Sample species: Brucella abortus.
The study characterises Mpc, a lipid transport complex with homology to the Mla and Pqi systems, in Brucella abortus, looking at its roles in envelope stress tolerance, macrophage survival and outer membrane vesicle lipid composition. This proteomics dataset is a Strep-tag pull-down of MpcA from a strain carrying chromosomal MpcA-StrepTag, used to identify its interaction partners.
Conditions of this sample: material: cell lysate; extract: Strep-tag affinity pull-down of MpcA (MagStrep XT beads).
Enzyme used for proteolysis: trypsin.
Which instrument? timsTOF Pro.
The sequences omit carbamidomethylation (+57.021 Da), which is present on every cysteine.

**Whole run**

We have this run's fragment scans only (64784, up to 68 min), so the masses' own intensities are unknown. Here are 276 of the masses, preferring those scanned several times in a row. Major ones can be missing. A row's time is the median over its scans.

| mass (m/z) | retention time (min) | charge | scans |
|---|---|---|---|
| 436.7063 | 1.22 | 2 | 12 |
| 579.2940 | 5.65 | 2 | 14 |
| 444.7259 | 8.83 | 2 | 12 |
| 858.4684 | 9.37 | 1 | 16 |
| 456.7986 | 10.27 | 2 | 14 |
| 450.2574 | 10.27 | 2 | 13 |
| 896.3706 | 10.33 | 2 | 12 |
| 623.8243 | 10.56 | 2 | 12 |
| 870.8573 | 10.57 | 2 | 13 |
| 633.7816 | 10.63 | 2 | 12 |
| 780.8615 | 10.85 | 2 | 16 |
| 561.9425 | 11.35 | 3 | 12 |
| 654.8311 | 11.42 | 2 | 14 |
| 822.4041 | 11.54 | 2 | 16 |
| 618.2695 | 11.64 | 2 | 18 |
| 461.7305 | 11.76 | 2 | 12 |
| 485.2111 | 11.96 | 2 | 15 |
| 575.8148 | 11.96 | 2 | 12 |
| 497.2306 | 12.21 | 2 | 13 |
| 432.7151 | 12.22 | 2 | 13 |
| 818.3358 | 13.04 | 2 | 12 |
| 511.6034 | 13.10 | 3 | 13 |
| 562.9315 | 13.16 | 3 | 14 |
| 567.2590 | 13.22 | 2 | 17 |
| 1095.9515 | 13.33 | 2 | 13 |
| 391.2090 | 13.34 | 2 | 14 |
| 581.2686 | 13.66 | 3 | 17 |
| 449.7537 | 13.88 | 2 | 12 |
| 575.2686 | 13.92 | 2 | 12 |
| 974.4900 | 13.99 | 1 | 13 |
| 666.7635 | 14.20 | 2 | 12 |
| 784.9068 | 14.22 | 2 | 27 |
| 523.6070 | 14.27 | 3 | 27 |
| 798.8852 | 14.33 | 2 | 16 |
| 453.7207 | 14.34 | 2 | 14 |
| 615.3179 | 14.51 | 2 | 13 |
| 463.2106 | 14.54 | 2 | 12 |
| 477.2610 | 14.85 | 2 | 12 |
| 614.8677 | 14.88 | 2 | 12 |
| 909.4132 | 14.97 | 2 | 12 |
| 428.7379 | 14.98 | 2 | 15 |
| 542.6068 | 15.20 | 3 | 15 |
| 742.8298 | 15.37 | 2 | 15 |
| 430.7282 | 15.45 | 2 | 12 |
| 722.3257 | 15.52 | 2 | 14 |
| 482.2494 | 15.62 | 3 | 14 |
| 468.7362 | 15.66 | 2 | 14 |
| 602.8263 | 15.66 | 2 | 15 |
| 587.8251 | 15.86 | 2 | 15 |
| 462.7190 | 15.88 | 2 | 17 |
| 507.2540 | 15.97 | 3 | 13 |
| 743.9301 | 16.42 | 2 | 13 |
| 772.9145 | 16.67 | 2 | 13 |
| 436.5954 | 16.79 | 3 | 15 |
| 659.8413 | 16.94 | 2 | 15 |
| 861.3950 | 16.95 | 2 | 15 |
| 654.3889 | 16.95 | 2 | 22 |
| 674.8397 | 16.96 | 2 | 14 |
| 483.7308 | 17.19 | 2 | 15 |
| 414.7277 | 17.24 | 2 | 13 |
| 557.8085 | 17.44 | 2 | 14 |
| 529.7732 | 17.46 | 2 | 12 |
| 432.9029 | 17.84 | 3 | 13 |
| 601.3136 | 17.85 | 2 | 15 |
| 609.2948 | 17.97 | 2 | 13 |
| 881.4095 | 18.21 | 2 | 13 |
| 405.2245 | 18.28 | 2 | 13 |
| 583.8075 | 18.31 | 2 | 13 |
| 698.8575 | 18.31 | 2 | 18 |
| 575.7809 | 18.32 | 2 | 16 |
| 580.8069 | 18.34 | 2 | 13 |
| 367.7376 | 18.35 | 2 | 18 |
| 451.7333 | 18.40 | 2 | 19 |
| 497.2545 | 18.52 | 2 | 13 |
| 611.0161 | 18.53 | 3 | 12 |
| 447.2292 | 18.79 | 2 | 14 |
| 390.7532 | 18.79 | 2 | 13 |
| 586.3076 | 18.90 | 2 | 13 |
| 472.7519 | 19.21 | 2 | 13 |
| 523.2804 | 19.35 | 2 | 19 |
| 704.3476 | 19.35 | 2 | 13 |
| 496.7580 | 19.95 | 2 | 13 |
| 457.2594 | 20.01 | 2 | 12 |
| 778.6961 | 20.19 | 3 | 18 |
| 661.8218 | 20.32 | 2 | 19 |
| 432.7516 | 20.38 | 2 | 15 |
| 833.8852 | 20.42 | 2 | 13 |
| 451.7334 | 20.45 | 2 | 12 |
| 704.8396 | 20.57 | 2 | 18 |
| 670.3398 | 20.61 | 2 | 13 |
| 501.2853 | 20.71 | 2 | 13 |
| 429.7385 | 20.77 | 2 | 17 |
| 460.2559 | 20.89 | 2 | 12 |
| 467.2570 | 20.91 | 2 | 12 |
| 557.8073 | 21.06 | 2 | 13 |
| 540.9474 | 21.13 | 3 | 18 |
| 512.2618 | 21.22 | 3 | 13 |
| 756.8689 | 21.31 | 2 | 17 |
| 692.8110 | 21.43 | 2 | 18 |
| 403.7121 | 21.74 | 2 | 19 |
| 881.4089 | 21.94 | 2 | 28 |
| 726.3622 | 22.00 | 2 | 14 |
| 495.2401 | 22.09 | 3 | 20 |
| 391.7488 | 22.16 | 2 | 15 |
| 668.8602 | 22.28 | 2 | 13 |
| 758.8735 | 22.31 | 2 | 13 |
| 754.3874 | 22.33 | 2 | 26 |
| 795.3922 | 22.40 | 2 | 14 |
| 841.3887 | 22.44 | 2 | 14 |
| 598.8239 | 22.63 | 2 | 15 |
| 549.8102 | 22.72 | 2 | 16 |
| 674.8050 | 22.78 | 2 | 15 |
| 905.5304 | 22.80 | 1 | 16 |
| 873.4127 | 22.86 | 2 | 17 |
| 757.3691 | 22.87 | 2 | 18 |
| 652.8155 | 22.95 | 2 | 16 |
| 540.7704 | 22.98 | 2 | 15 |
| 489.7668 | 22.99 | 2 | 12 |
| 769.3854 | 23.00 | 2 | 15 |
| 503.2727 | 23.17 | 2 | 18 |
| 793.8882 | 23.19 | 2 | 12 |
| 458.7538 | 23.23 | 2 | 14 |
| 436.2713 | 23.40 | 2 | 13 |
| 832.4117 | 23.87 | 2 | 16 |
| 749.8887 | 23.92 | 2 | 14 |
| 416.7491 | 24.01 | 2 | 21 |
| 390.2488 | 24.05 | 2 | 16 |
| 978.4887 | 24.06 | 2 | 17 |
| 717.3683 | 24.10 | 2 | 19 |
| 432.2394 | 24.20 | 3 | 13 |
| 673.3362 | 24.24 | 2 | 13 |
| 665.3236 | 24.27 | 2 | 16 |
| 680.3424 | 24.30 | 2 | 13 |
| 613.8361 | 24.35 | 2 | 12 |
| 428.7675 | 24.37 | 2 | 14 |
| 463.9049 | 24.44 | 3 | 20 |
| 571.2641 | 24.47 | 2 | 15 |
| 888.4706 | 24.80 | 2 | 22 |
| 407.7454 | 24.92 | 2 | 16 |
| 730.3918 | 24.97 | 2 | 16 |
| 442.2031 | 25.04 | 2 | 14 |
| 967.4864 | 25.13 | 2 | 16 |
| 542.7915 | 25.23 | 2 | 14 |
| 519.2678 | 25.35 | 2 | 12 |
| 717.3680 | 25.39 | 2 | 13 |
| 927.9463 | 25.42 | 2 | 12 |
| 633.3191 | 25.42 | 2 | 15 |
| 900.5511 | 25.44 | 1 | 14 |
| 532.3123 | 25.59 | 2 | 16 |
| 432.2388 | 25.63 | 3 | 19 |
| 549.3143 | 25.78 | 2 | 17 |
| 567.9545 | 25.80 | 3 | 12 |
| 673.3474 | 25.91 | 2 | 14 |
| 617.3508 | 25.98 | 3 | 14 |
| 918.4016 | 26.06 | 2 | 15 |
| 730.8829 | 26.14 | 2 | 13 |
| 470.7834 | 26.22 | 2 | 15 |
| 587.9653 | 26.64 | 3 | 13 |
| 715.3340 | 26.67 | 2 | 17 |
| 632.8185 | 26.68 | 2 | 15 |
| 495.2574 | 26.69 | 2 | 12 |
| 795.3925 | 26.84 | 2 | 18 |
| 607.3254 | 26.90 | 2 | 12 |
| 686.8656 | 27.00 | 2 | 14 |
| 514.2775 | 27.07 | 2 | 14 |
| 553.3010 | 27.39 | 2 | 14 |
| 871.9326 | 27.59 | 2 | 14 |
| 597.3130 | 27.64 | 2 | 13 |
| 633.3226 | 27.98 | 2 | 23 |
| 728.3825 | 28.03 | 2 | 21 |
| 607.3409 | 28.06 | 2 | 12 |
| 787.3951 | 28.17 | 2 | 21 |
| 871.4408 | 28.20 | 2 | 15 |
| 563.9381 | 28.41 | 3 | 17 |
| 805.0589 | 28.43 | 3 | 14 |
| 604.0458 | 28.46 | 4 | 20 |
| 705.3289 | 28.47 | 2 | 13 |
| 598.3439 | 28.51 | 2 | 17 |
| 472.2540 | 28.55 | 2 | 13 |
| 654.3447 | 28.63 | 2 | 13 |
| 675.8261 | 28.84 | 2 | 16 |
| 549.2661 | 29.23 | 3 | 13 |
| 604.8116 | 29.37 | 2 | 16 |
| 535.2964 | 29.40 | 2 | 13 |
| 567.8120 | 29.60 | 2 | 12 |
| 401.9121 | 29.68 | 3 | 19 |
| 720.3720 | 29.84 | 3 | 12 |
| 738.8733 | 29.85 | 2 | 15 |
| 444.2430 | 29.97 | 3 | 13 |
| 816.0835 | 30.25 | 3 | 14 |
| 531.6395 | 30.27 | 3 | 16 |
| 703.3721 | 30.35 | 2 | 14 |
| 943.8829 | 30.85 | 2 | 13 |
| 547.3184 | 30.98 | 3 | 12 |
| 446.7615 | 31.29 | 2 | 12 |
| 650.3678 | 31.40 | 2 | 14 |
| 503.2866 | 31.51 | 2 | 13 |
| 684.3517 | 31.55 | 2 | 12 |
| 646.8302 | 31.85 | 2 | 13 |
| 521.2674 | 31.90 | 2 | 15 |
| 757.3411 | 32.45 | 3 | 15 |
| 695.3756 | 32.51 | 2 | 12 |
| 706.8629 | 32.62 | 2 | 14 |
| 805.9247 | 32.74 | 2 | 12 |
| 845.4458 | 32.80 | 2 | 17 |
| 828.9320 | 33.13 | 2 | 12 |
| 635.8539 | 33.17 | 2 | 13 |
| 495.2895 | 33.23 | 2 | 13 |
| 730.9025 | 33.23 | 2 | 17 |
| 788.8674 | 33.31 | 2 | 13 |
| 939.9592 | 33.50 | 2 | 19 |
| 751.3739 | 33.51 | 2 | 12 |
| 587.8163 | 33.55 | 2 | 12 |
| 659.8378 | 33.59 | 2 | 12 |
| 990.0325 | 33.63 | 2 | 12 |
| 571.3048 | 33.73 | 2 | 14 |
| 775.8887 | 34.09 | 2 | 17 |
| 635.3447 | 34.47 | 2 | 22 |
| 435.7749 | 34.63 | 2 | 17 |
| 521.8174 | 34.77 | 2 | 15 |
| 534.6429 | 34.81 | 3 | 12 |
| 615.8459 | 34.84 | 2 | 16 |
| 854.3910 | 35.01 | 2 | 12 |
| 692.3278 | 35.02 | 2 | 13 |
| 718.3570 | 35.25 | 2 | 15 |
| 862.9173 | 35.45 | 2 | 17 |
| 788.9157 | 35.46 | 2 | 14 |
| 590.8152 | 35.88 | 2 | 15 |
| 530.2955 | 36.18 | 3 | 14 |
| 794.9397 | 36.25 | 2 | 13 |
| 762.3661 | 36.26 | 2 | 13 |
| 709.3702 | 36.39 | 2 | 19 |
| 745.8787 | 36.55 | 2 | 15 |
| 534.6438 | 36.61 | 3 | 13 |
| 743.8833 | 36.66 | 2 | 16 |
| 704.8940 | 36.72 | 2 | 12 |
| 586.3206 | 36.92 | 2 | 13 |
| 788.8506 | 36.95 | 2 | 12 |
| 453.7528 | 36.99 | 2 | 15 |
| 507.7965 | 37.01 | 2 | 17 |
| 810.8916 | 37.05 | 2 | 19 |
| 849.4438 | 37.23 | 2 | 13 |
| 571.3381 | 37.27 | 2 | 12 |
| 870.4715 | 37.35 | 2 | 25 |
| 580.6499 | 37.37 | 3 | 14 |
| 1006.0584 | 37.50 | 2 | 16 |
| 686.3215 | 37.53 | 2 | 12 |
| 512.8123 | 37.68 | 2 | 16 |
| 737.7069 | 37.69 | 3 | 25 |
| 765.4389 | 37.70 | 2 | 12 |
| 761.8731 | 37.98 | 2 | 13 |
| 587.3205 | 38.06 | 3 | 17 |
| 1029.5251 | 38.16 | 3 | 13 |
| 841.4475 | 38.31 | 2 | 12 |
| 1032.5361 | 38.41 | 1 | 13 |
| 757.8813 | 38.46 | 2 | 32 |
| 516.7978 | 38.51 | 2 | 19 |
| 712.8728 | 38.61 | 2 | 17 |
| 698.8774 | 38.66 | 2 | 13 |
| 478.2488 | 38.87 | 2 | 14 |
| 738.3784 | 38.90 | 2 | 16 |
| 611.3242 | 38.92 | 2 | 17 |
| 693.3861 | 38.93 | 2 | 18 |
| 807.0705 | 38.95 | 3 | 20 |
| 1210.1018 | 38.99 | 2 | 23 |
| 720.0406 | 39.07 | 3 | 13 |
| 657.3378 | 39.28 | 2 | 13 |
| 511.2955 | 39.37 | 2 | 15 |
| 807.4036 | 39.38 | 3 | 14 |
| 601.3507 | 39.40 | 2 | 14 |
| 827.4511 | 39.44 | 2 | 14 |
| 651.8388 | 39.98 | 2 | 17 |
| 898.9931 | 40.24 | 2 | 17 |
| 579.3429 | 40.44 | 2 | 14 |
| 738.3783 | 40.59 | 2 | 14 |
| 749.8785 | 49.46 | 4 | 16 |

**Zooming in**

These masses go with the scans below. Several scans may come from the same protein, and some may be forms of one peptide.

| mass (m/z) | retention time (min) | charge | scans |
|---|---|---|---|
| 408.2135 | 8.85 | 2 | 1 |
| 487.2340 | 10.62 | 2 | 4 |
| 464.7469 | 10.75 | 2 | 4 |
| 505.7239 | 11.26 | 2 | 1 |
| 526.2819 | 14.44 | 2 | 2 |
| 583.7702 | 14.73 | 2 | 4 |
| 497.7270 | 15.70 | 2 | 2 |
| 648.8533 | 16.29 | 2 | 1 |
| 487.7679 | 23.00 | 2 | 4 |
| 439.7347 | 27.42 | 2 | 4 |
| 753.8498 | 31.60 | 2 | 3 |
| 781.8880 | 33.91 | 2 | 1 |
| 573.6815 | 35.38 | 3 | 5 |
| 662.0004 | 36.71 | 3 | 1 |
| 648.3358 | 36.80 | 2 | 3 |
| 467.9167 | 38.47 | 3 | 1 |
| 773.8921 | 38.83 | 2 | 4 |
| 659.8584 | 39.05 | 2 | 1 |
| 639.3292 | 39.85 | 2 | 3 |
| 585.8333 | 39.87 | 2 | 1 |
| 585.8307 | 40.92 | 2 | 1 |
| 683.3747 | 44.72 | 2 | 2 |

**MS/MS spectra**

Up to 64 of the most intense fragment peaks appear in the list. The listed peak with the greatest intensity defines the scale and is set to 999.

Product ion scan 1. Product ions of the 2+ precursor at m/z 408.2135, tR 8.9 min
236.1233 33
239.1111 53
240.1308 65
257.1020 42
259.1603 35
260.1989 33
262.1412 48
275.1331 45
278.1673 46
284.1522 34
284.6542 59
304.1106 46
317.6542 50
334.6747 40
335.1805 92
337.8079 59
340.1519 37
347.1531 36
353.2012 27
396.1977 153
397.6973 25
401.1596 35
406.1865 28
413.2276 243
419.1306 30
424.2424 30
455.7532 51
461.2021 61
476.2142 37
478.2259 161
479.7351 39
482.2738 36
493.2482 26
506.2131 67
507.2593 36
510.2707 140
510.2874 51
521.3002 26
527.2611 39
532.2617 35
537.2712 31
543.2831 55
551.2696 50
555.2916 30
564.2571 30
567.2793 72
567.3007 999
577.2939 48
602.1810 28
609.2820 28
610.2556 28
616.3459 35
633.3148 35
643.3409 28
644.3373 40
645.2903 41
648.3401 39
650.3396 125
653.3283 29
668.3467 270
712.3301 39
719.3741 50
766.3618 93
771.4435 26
Fragment ions: y3 +HTR 413.2276; y4 +P 510.2707; y5 +G 567.3007; y5++ 284.1522; y6 +T 668.3467; y6++ 334.6747; y3-NH3 396.1977; y4-NH3 493.2482; y6-H2O 650.3396; int. HT 239.1111
Assignment: FTGPHTR
Conf.: 0.95
Source protein: IolE protein (iolE, Q578K0)

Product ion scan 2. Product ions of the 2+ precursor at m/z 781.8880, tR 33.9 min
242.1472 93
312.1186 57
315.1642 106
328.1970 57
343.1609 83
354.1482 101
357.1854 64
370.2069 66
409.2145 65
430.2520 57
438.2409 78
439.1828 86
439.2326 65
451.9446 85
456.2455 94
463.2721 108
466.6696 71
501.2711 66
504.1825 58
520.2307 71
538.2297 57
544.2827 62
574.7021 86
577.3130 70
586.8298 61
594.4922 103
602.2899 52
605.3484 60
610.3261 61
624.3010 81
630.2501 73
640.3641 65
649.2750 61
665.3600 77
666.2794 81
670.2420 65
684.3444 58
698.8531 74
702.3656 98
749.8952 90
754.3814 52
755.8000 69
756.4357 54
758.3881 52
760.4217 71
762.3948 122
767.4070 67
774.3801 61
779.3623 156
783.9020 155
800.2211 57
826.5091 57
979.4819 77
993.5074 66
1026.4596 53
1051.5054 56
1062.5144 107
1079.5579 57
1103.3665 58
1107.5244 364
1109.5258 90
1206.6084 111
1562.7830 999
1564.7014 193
Fragment ions: y5 666.2794; y6 +I 779.3623; y8 +TV 979.4819; y10 +GA 1107.5244; y11 +V 1206.6084; b3 +GAL 242.1472; b5 +DV 456.2455; b5-H2O 438.2409; precursor-CH4SO++ 749.8952; precursor 1562.7830
Assignment: GALDVGATVINEEM[Oxidation]K
Conf.: 0.90
Source protein: MaeB, NADP-dependent malic enzyme (maeB, Q57DB2)

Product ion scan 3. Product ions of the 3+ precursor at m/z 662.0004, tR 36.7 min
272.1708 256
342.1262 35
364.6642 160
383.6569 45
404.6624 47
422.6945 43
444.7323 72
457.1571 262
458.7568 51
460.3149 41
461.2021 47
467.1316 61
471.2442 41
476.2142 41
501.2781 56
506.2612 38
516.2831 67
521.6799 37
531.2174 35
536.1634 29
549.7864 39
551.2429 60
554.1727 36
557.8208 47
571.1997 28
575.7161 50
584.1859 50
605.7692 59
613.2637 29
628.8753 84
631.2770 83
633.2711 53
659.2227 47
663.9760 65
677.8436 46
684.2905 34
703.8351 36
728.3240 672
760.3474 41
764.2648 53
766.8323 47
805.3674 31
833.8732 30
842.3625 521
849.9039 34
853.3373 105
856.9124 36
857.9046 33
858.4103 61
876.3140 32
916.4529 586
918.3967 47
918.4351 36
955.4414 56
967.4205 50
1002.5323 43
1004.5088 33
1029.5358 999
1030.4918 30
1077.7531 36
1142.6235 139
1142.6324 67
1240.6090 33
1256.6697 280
Fragment ions: y2 +PR 272.1708; y5 +EDD 631.2770; y6 +P 728.3240; y6++ 364.6642; y7 +N 842.3625; y8 +I 955.4414; y15++ 857.9046; b8 916.4529; b9 +L 1029.5358; b10 +I 1142.6235; b11 +N 1256.6697; b15++ 856.9124; y5-H2O 613.2637; b9-H2O++ 506.2612; int. PEDD 457.1571; y15++ isotope 858.4103
Assignment: IRPGTDFELINPEDDPR
Conf.: 0.90
Source protein: MaeB, NADP-dependent malic enzyme (maeB, Q57DB2)

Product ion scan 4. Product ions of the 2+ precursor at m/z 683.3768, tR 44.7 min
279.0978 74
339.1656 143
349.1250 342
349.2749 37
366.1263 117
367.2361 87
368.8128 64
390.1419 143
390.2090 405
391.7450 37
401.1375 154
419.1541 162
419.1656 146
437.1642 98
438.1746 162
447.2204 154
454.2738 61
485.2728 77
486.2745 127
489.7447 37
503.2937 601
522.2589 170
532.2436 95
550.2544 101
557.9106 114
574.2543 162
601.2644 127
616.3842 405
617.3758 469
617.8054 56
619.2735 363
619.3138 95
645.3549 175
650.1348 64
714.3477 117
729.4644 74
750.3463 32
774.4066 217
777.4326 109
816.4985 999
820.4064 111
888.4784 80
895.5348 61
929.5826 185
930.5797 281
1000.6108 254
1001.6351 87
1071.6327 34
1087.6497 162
Fragment ions: y3 +SQR 390.2090; y4 +I 503.2937; y5 +L 616.3842; y6 +L 729.4644; y7 +S 816.4985; y8 +L 929.5826; y9 +A 1000.6108; y10 +S 1087.6497; b2 +DY 279.0978; b3 +S 366.1263; b4 +A 437.1642; b5 +L 550.2544; y4-NH3 486.2745; b4-H2O 419.1541; b5-H2O 532.2436; b6-H2O 619.2735; a5 522.2589
Assignment: DYSALSLLISQR
Conf.: 0.99
Source protein: MaeB, NADP-dependent malic enzyme (maeB, Q57DB2)

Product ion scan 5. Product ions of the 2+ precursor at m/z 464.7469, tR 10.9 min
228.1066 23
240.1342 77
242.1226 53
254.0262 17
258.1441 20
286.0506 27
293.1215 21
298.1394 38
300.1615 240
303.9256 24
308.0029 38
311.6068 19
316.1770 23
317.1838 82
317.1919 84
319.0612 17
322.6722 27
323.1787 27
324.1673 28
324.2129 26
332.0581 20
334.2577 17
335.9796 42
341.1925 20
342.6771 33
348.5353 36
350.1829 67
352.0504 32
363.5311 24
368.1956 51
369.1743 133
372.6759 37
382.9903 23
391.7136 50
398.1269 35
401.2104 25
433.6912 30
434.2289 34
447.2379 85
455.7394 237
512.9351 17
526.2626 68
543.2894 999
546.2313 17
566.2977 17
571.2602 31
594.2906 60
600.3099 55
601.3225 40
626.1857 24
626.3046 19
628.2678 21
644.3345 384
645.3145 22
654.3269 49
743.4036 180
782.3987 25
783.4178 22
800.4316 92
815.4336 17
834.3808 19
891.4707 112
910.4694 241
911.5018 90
Fragment ions: y3 +AAR 317.1919; y5 +PE 543.2894; y6 +T 644.3345; y6++ 322.6722; y7 +V 743.4036; y8 +G 800.4316; y3-NH3 300.1615; y5-NH3 526.2626; y8-H2O++ 391.7136; b4-H2O 368.1956; b4-NH3 369.1743; b6-H2O 594.2906; precursor-H2O++ 455.7394; int. GVT-H2O 240.1342; int. GVT 258.1441; int. PEA 298.1394
Assignment: QGVTPEAAR
Conf.: 0.99
Source protein: MaeB, NADP-dependent malic enzyme (maeB, Q57DB2)

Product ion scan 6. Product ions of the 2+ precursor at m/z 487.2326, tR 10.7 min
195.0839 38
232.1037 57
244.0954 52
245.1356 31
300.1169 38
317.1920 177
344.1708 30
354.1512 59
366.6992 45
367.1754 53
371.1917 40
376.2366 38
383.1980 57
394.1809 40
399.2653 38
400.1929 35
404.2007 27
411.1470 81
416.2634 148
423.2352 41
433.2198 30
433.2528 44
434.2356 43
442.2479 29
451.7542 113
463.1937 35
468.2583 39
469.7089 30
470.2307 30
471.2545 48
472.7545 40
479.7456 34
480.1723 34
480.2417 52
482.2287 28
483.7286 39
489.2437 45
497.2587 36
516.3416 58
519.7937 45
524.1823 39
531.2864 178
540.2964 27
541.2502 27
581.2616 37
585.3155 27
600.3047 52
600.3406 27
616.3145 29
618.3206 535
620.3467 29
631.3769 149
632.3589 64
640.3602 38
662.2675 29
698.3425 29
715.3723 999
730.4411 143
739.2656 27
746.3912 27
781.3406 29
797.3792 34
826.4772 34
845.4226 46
Fragment ions: y3 +AAR 317.1920; y4 +V 416.2634; y5 +D 531.2864; y6 +S 618.3206; y7 +P 715.3723; y6-H2O 600.3047; y7-NH3 698.3425; b8-H2O 781.3406; int. PSD 300.1169
Assignment: EEPSDVAAR
Conf.: 0.99
Source protein: MaeB, NADP-dependent malic enzyme (maeB, Q57DB2)

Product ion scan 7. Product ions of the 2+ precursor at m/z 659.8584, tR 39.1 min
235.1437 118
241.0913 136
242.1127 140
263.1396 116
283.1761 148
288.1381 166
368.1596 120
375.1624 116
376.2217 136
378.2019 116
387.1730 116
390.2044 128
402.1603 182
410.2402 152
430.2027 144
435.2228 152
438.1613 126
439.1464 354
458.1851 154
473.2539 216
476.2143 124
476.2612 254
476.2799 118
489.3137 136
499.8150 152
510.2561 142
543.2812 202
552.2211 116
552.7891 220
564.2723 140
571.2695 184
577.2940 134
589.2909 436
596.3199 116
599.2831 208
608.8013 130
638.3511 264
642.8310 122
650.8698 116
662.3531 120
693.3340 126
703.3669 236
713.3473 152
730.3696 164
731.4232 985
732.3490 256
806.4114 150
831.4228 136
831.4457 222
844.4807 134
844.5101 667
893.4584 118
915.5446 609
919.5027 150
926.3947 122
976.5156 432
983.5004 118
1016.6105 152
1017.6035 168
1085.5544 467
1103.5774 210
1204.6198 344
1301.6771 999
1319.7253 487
Fragment ions: y4 476.2612; y7 +AAL 731.4232; y8 +I 844.5101; y9 +A 915.5446; y10 +T 1016.6105; b8 730.3696; b5-NH3 458.1851; b6-NH3 571.2695; b8-NH3 713.3473
Assignment: TNSTAIAALAVMR
Conf.: 0.99
Source protein: MaeB, NADP-dependent malic enzyme (maeB, Q57DB2)

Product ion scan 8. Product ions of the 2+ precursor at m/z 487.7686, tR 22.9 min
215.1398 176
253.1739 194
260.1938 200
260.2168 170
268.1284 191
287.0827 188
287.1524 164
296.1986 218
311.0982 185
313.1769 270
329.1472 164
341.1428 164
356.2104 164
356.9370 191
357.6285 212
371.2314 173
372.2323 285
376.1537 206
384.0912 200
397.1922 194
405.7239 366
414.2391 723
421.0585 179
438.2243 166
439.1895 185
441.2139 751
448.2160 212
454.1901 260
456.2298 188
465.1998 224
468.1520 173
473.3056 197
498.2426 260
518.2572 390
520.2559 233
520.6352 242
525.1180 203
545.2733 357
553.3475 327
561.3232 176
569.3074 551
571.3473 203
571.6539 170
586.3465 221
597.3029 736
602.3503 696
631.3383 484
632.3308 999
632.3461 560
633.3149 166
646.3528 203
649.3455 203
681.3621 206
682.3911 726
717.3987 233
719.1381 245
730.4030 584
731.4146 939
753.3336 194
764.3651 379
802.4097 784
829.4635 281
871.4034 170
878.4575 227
Fragment ions: y2 +LK 260.1938; y5 +AAA 473.3056; y6 +E 602.3503; y7 +Q 730.4030; y8++ +P 414.2391; y8-NH3++ 405.7239
Assignment: FPQEAAALK
Conf.: 0.90
Source protein: IolE protein (iolE, Q578K0)

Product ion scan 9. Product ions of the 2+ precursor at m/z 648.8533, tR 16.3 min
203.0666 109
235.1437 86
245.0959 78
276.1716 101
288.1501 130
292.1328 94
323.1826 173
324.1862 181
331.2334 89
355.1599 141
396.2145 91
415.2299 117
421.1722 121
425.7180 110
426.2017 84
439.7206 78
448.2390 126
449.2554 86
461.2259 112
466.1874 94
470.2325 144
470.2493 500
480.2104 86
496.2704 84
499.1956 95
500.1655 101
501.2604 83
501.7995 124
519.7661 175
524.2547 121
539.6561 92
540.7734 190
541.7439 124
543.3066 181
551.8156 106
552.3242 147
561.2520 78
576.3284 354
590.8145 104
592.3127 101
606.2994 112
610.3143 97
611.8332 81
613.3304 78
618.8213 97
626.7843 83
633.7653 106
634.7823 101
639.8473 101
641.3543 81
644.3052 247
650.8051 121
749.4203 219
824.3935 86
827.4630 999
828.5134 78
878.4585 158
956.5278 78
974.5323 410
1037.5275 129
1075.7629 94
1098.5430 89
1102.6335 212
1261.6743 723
Fragment ions: y3 +ALK 331.2334; y8 827.4630; y9 +F 974.5323; y10 +K 1102.6335; y10++ 551.8156; b3 +GHK 323.1826; b4 +F 470.2493; b10 1037.5275; y9-H2O 956.5278; y10-NH3++ 543.3066; y11-NH3++ 611.8332; precursor-H2O++ 639.8473; int. PQE 355.1599; int. PQEA 426.2017
Assignment: GHKFPQEAAALK
Conf.: 0.99
Source protein: IolE protein (iolE, Q578K0)
Probable co-eluting peptide: EAGYETATTTVR (2+), giving b4 421.1722; y7 749.4203; y8 878.4585; y10 1098.5430

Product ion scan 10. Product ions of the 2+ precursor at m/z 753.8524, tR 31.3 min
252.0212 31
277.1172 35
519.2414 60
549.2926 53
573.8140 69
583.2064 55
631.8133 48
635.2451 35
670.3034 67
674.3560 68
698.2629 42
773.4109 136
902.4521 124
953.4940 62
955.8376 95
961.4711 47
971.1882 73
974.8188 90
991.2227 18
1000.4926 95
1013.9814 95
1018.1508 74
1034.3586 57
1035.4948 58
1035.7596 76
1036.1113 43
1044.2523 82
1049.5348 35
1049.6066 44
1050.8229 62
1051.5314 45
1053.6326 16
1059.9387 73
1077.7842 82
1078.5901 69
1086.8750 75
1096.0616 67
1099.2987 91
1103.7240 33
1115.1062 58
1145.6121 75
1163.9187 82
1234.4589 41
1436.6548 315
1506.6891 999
Fragment ions: y5 674.3560; y6 +V 773.4109; y7 +E 902.4521; y8 +F 1049.5348; precursor 1506.6891
Assignment: APECFEVEEQLR
Conf.: 0.90
Source protein: MaeB, NADP-dependent malic enzyme (maeB, Q57DB2)

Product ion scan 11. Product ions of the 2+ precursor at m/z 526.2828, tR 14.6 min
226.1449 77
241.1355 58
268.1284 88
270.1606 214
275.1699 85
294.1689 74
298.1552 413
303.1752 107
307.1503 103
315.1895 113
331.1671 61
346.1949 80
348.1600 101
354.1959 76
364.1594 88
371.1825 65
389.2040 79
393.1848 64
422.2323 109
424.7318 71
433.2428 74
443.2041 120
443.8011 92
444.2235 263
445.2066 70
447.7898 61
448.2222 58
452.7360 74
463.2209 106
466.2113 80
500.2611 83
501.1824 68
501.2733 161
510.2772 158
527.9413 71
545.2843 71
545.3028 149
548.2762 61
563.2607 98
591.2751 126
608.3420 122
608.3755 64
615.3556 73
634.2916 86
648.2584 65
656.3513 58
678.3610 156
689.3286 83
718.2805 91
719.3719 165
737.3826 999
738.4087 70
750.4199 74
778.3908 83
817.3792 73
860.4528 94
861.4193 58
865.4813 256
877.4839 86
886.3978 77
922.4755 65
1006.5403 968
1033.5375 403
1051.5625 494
Fragment ions: y2 +QK 275.1699; y5 +VYA 608.3420; y6 +E 737.3826; y7 +K 865.4813; y7++ 433.2428; b3 +WKE 444.2235; b6++ +VYA 389.2040; y6-H2O 719.3719; y7-NH3++ 424.7318; b2-NH3 298.1552; b5-NH3 689.3286; precursor 1051.5625; int. EVYA 463.2209
Assignment: WKEVYAQK
Conf.: 0.99
Source protein: MaeB, NADP-dependent malic enzyme (maeB, Q57DB2)

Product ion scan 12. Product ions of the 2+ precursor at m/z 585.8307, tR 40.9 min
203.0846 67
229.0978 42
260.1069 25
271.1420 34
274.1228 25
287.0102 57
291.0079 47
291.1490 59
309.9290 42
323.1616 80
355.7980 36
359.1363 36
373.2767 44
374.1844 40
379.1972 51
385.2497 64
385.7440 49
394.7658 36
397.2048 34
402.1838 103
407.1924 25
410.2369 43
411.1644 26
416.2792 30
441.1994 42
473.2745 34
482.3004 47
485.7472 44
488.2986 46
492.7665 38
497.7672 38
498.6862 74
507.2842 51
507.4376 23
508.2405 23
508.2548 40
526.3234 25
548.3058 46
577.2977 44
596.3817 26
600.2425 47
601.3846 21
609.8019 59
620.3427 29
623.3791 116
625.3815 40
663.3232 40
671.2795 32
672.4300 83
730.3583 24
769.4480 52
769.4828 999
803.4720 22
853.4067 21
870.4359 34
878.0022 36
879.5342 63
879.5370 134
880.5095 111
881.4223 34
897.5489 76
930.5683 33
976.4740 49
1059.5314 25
Fragment ions: y3 +LLK 373.2767; y4 +D 488.2986; y5 +L 601.3846; y6 +A 672.4300; y7 +P 769.4828; y7++ 385.2497; y8 +Q 897.5489; b3 +AAM 274.1228; b4 +Q 402.1838; y8-H2O 879.5342; y8-NH3 880.5095; a4 374.1844; int. AM 203.0846; int. MQ 260.1069; int. QPAL 410.2369; int. PALDLL 623.3791
Assignment: AAMQPALDLLK
Conf.: 0.99
Source protein: IolE protein (iolE, Q578K0)

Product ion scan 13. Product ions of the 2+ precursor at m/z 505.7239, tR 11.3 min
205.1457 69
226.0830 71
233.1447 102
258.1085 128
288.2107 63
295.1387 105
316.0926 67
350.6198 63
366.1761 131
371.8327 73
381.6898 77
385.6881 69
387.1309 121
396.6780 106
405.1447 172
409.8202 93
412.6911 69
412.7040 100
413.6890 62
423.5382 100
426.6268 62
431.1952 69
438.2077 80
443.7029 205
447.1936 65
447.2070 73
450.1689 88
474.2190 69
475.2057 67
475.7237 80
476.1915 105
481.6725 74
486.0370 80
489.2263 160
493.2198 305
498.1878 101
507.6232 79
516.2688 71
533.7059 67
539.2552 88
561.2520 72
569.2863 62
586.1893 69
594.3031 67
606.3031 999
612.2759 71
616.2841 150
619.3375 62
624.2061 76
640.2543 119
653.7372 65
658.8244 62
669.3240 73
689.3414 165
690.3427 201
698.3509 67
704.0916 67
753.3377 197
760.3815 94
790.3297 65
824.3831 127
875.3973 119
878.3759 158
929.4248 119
Fragment ions: y4 493.2198; y5 +I 606.3031; y6 +M[Oxidation] 753.3377; y7 +A 824.3831; y7++ 412.6911; b3 +ADA 258.1085; b4 +M[Oxidation] 405.1447; y4-H2O 475.2057; y4-NH3 476.1915; y5-NH3++ 295.1387; y6-CH4SO 689.3414; y7-CH4SO 760.3815; b4-H2O 387.1309; int. DAM[Oxidation]I 447.1936
Assignment: ADAM[Oxidation]ICTGR
Conf.: 0.99
Source protein: MaeB, NADP-dependent malic enzyme (maeB, Q57DB2)

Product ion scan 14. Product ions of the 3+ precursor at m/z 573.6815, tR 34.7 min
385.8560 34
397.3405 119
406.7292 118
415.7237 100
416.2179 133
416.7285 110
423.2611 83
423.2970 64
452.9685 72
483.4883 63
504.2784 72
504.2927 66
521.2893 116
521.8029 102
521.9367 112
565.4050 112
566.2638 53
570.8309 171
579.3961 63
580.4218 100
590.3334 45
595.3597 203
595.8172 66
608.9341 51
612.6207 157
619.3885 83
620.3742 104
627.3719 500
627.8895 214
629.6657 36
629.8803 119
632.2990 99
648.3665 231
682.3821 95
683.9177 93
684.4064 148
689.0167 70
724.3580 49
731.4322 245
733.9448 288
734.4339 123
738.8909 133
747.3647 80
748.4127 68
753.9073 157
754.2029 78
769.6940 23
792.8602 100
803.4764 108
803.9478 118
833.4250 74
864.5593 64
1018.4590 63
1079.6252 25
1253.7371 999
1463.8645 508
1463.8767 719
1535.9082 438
Fragment ions: y4 504.2784; y9++ 521.2893; y10++ +V 570.8309; y11 +L 1253.7371; y11++ 627.3719; y12++ +I 683.9177; y13 +P 1463.8645; y15++ +AA 803.4764; b6 579.3961; int. PILV 423.2970
Assignment: IAAPILVGRPQVVETR
Conf.: 0.90
Source protein: MaeB, NADP-dependent malic enzyme (maeB, Q57DB2)

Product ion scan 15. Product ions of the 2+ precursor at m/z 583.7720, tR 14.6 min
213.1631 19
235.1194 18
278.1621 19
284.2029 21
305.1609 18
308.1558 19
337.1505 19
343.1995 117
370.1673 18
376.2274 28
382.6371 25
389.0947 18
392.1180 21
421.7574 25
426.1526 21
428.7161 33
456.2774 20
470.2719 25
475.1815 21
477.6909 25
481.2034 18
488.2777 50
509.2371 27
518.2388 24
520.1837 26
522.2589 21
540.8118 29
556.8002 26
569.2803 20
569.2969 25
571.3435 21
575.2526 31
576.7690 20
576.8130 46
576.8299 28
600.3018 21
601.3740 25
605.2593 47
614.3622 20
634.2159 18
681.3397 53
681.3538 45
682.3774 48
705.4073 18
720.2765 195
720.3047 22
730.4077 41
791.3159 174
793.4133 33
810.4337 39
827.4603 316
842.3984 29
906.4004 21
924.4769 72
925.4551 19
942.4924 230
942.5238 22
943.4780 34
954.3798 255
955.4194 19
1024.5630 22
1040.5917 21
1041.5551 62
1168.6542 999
Fragment ions: y5 605.2593; y6 +D 720.2765; y7 +A 791.3159; y8 +Y 954.3798; y8++ 477.6909; b2 +VI 213.1631; b3 +Y 376.2274; precursor-NH3++ 575.2526
Assignment: VIYADGEDER
Conf.: 0.90
Source protein: MaeB, NADP-dependent malic enzyme (maeB, Q57DB2)

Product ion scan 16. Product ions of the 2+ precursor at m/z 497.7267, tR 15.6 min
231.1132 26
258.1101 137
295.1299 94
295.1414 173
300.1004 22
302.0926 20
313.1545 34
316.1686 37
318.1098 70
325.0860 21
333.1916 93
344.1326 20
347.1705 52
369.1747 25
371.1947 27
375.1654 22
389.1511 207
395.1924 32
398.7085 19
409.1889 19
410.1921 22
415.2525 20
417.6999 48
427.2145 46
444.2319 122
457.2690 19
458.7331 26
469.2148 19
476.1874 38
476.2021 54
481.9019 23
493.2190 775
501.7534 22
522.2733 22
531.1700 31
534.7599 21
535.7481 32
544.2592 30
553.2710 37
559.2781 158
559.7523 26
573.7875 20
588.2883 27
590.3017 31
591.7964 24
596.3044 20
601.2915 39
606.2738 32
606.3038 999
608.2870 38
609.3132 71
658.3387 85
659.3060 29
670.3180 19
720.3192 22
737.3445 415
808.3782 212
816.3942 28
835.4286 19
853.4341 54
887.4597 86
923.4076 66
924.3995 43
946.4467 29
Relative to scan 13, this peptide measures about 15.99 Da lighter. Recurring here: scan 13's b3, y4 and y5. Shifted by that mass: scan 13's b4 to 389.1511, y6 to 737.3445, y7 to 808.3782.
Fragment ions: y3 +TGR 333.1916; y4 +C 493.2190; y5 +I 606.3038; y6 +M 737.3445; y6++ 369.1747; y7 +A 808.3782; y8 +D 923.4076; b3 +ADA 258.1101; b4 +M 389.1511; y4-NH3 476.1874; y5-H2O 588.2883; y5-NH3++ 295.1414; y6-NH3 720.3192; int. AMI 316.1686; int. DAM 318.1098; int. AMIC 476.2021
Assignment: ADAMICTGR
Conf.: 0.99
Source protein: MaeB, NADP-dependent malic enzyme (maeB, Q57DB2)

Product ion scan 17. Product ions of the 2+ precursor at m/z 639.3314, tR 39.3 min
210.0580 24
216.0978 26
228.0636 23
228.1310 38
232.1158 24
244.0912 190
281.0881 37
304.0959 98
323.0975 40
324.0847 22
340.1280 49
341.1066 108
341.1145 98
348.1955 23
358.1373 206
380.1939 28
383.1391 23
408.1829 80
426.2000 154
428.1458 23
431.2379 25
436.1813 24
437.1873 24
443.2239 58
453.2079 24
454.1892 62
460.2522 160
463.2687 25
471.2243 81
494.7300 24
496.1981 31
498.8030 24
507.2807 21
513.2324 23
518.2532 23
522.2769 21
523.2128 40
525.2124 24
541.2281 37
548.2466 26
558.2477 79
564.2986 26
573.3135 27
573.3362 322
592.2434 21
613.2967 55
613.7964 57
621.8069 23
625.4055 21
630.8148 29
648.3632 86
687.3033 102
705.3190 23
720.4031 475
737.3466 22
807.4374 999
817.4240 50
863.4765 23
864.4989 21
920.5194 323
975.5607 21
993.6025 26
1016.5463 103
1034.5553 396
Fragment ions: y4 460.2522; y5 +L 573.3362; y6 +F 720.4031; y7 +S 807.4374; y8 +L 920.5194; y9 +N 1034.5553; b2 +DQ 244.0912; b3 +N 358.1373; b4 +L 471.2243; b5 +S 558.2477; b6 +F 705.3190; y4-NH3 443.2239; y9-H2O 1016.5463; b3-H2O 340.1280; b3-NH3 341.1066; b4-H2O 453.2079; b4-NH3 454.1892; b5-NH3 541.2281; b6-H2O 687.3033; a2 216.0978; precursor-NH3++ 630.8148
Assignment: DQNLSFLEGVR
Conf.: 0.99
Source protein: IolE protein (iolE, Q578K0)

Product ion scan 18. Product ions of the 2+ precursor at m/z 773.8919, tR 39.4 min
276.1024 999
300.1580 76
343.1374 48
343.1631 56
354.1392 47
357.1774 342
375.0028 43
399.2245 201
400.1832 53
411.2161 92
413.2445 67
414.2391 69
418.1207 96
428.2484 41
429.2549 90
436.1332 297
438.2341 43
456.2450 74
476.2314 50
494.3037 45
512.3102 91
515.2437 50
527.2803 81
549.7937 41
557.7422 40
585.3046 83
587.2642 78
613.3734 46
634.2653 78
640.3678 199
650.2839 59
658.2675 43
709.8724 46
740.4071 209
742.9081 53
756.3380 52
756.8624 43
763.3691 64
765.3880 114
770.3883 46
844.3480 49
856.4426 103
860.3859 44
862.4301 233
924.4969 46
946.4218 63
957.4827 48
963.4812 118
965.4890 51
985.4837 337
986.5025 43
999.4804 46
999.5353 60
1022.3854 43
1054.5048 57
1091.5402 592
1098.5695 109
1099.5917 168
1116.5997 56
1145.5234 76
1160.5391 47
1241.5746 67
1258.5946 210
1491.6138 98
Against scan 2, the neutral mass is about 15.99 Da lighter. The peaks in common include that scan's b5. Moved by the same mass: that scan's y5 to 650.2839, y6 to 763.3691, y8 to 963.4812, y10 to 1091.5402.
Fragment ions: y5 650.2839; y6 +I 763.3691; y7 +V 862.4301; y8 +T 963.4812; y10 +GA 1091.5402; y13++ +LDV 709.8724; b4 357.1774; b5 +V 456.2450; b5-H2O 438.2341; a5 428.2484; precursor-NH3++ 765.3880; int. ALD 300.1580; int. DVGA 343.1631; int. ALDV 399.2245
Assignment: GALDVGATVINEEMK
Conf.: 0.99
Source protein: MaeB, NADP-dependent malic enzyme (maeB, Q57DB2)

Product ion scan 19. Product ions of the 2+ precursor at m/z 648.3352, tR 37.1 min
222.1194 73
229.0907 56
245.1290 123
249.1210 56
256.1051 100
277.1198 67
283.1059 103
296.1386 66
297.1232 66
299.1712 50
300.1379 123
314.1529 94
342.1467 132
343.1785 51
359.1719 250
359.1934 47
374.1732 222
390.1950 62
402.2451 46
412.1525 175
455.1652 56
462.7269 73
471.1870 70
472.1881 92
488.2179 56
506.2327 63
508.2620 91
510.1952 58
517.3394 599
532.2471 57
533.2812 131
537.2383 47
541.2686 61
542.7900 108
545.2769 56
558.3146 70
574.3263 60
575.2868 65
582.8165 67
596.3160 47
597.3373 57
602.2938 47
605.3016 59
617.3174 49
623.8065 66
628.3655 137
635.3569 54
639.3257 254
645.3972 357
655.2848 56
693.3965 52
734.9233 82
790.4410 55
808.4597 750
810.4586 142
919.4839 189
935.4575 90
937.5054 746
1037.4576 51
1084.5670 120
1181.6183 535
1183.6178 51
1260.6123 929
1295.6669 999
Fragment ions: y5 517.3394; y6 +Q 645.3972; y7 +Y 808.4597; y8 +E 937.5054; y9 +F 1084.5670; y9++ 542.7900; y10 +P 1181.6183; b3 +NPF 359.1719; b4 +E 488.2179; y6-NH3 628.3655; y7-H2O 790.4410; y8-H2O 919.4839; b3-NH3 342.1467; b4-NH3 471.1870; precursor-H2O++ 639.3257; precursor 1295.6669; int. PF 245.1290; int. FE 277.1198; int. PFE 374.1732; int. PFEY 537.2383
Assignment: NPFEYQSLGLK
Conf.: 0.99
Source protein: IolE protein (iolE, Q578K0)

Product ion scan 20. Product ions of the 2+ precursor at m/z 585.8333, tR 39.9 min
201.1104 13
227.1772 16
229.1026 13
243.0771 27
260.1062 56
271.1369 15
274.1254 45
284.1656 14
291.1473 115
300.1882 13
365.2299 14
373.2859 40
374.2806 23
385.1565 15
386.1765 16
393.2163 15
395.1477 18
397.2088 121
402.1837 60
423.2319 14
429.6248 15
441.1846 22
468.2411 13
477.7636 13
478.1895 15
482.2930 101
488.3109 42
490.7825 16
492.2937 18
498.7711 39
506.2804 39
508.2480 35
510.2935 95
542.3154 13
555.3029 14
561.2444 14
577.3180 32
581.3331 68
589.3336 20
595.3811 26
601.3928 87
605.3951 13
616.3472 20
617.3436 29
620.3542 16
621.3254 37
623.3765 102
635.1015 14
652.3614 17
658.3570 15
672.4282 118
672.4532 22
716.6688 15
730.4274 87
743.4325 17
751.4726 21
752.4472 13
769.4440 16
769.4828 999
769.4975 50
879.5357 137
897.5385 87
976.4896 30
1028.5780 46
The same precursor as scan 12. Recurring here: scan 12's b3, b4, y3, y4, y5, y6, y7 and y8.
Fragment ions: y3 +LLK 373.2859; y4 +D 488.3109; y5 +L 601.3928; y6 +A 672.4282; y7 +P 769.4828; y8 +Q 897.5385; y9 +M 1028.5780; b3 +AAM 274.1254; b4 +Q 402.1837; y7-H2O 751.4726; y7-NH3 752.4472; y8-H2O 879.5357; y9-NH3++ 506.2804; b4-NH3 385.1565; precursor-NH3++ 577.3180; int. LL 227.1772; int. MQ 260.1062; int. PALD 397.2088; int. PALDL 510.2935; int. PALDLL 623.3765
Assignment: AAMQPALDLLK
Conf.: 0.99
Source protein: IolE protein (iolE, Q578K0)

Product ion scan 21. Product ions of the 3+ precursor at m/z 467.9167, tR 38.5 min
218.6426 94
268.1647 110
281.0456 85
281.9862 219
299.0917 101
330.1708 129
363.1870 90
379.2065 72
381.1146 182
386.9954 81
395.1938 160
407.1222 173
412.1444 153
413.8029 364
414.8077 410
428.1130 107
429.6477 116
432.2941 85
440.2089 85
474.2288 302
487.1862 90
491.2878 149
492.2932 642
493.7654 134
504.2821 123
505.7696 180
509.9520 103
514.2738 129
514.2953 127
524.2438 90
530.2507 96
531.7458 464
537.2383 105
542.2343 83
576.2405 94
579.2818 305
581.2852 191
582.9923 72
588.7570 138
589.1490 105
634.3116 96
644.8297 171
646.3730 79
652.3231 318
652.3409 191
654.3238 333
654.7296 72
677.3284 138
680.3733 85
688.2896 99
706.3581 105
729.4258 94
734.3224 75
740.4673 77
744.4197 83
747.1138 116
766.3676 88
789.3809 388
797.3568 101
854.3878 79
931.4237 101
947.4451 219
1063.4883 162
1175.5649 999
Fragment ions: y3 +FGR 379.2065; y4 +L 492.2932; y5 +C 652.3231; y6 +H 789.3809; y6++ 395.1938; y8 +TG 947.4451; y8++ 474.2288; y9++ +D 531.7458; y10 +L 1175.5649; y11++ +L 644.8297; y10-H2O++ 579.2818
Assignment: LLLDTGHCLFGR
Conf.: 0.99
Source protein: IolE protein (iolE, Q578K0)

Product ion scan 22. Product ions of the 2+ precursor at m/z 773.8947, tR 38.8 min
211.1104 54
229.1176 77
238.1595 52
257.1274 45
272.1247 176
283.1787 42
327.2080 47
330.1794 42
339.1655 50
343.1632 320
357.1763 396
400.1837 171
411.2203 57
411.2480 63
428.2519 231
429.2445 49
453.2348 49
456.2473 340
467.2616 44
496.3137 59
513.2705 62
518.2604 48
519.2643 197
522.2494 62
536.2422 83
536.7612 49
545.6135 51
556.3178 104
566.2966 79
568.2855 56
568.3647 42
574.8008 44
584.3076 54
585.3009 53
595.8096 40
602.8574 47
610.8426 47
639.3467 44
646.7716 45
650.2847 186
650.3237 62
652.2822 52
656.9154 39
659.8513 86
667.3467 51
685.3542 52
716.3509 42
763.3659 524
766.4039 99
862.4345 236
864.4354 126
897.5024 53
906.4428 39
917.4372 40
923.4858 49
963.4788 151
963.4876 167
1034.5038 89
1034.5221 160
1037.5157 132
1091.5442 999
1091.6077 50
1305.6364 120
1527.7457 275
Same precursor as scan 18. Recurring here: that scan's b4, b5, y5, y6, y7, y8 and y10.
Fragment ions: y4 536.2422; y5 +N 650.2847; y6 +I 763.3659; y7 +V 862.4345; y8 +T 963.4788; y9 +A 1034.5221; y10 +G 1091.5442; y11++ +V 595.8096; y12 +D 1305.6364; b4 357.1763; b5 +V 456.2473; b6 +G 513.2705; b7 +A 584.3076; b8 +T 685.3542; b10 +VI 897.5024; b4-H2O 339.1655; b7-H2O 566.2966; b8-H2O 667.3467; b9-H2O 766.4039; a5 428.2519; int. LD 229.1176; int. DVG 272.1247; int. DVGA 343.1632
Assignment: GALDVGATVINEEMK
Conf.: 0.99
Source protein: MaeB, NADP-dependent malic enzyme (maeB, Q57DB2)

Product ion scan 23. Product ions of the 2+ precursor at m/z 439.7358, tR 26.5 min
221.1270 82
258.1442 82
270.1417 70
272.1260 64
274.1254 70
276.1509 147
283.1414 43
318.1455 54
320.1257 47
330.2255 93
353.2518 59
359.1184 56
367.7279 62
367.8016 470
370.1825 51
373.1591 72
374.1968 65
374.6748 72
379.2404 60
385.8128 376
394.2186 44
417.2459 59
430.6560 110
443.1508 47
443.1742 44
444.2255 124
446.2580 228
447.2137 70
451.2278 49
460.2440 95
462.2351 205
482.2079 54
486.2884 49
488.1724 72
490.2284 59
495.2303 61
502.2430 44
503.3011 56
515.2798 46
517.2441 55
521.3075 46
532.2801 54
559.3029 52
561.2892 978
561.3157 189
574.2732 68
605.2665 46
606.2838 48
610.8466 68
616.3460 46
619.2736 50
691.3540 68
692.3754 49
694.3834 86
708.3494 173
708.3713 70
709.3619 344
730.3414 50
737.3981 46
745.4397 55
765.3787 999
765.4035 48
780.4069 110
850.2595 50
Fragment ions: y2 +EK 276.1509; y4 +GI 446.2580; y5 +D 561.2892; y6 +F 708.3494; y7 +G 765.3787; b5 490.2284; y2-H2O 258.1442; y7-NH3++ 374.6748; a5 462.2351
Assignment: IGFDGIEK
Conf.: 0.99
Source protein: IolE protein (iolE, Q578K0)

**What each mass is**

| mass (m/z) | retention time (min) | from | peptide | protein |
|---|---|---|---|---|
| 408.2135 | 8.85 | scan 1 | FTGPHTR | iolE |
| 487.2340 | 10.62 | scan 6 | EEPSDVAAR | maeB |
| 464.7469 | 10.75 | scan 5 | QGVTPEAAR | maeB |
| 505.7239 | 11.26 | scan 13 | ADAM[Oxidation]ICTGR | maeB |
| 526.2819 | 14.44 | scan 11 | WKEVYAQK | maeB |
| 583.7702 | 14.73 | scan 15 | VIYADGEDER | maeB |
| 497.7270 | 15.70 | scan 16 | ADAMICTGR | maeB |
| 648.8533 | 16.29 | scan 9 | GHKFPQEAAALK | iolE |
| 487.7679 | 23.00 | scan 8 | FPQEAAALK | iolE |
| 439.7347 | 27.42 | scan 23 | IGFDGIEK | iolE |
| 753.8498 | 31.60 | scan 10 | APECFEVEEQLR | maeB |
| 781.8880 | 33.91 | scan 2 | GALDVGATVINEEM[Oxidation]K | maeB |
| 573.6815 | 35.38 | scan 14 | IAAPILVGRPQVVETR | maeB |
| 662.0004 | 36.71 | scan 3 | IRPGTDFELINPEDDPR | maeB |
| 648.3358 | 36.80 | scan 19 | NPFEYQSLGLK | iolE |
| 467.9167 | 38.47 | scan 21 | LLLDTGHCLFGR | iolE |
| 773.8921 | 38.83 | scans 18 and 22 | GALDVGATVINEEMK | maeB |
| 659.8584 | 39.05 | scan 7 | TNSTAIAALAVMR | maeB |
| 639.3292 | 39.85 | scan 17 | DQNLSFLEGVR | iolE |
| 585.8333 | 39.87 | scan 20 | AAMQPALDLLK | iolE |
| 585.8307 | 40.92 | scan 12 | AAMQPALDLLK | iolE |
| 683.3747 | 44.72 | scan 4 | DYSALSLLISQR | maeB |

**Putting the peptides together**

- Scans 1, 8, 9, 12, 17, 19, 20, 21 and 23: 8 peptides of IolE protein (iolE, Q578K0). These scans cover residues 35-54, 83-93, 171-189, 221-231 and 275-285 of its 300 residues.
- Scans 2, 3, 4, 5, 6, 7, 10, 11, 13, 14, 15, 16, 18 and 22: 11 peptides of MaeB, NADP-dependent malic enzyme (maeB, Q57DB2). These scans cover residues 149-160, 245-252, 311-319, 338-352, 365-373, 455-464, 477-492, 500-516, 531-539, 544-556 and 589-600 of its 774 residues.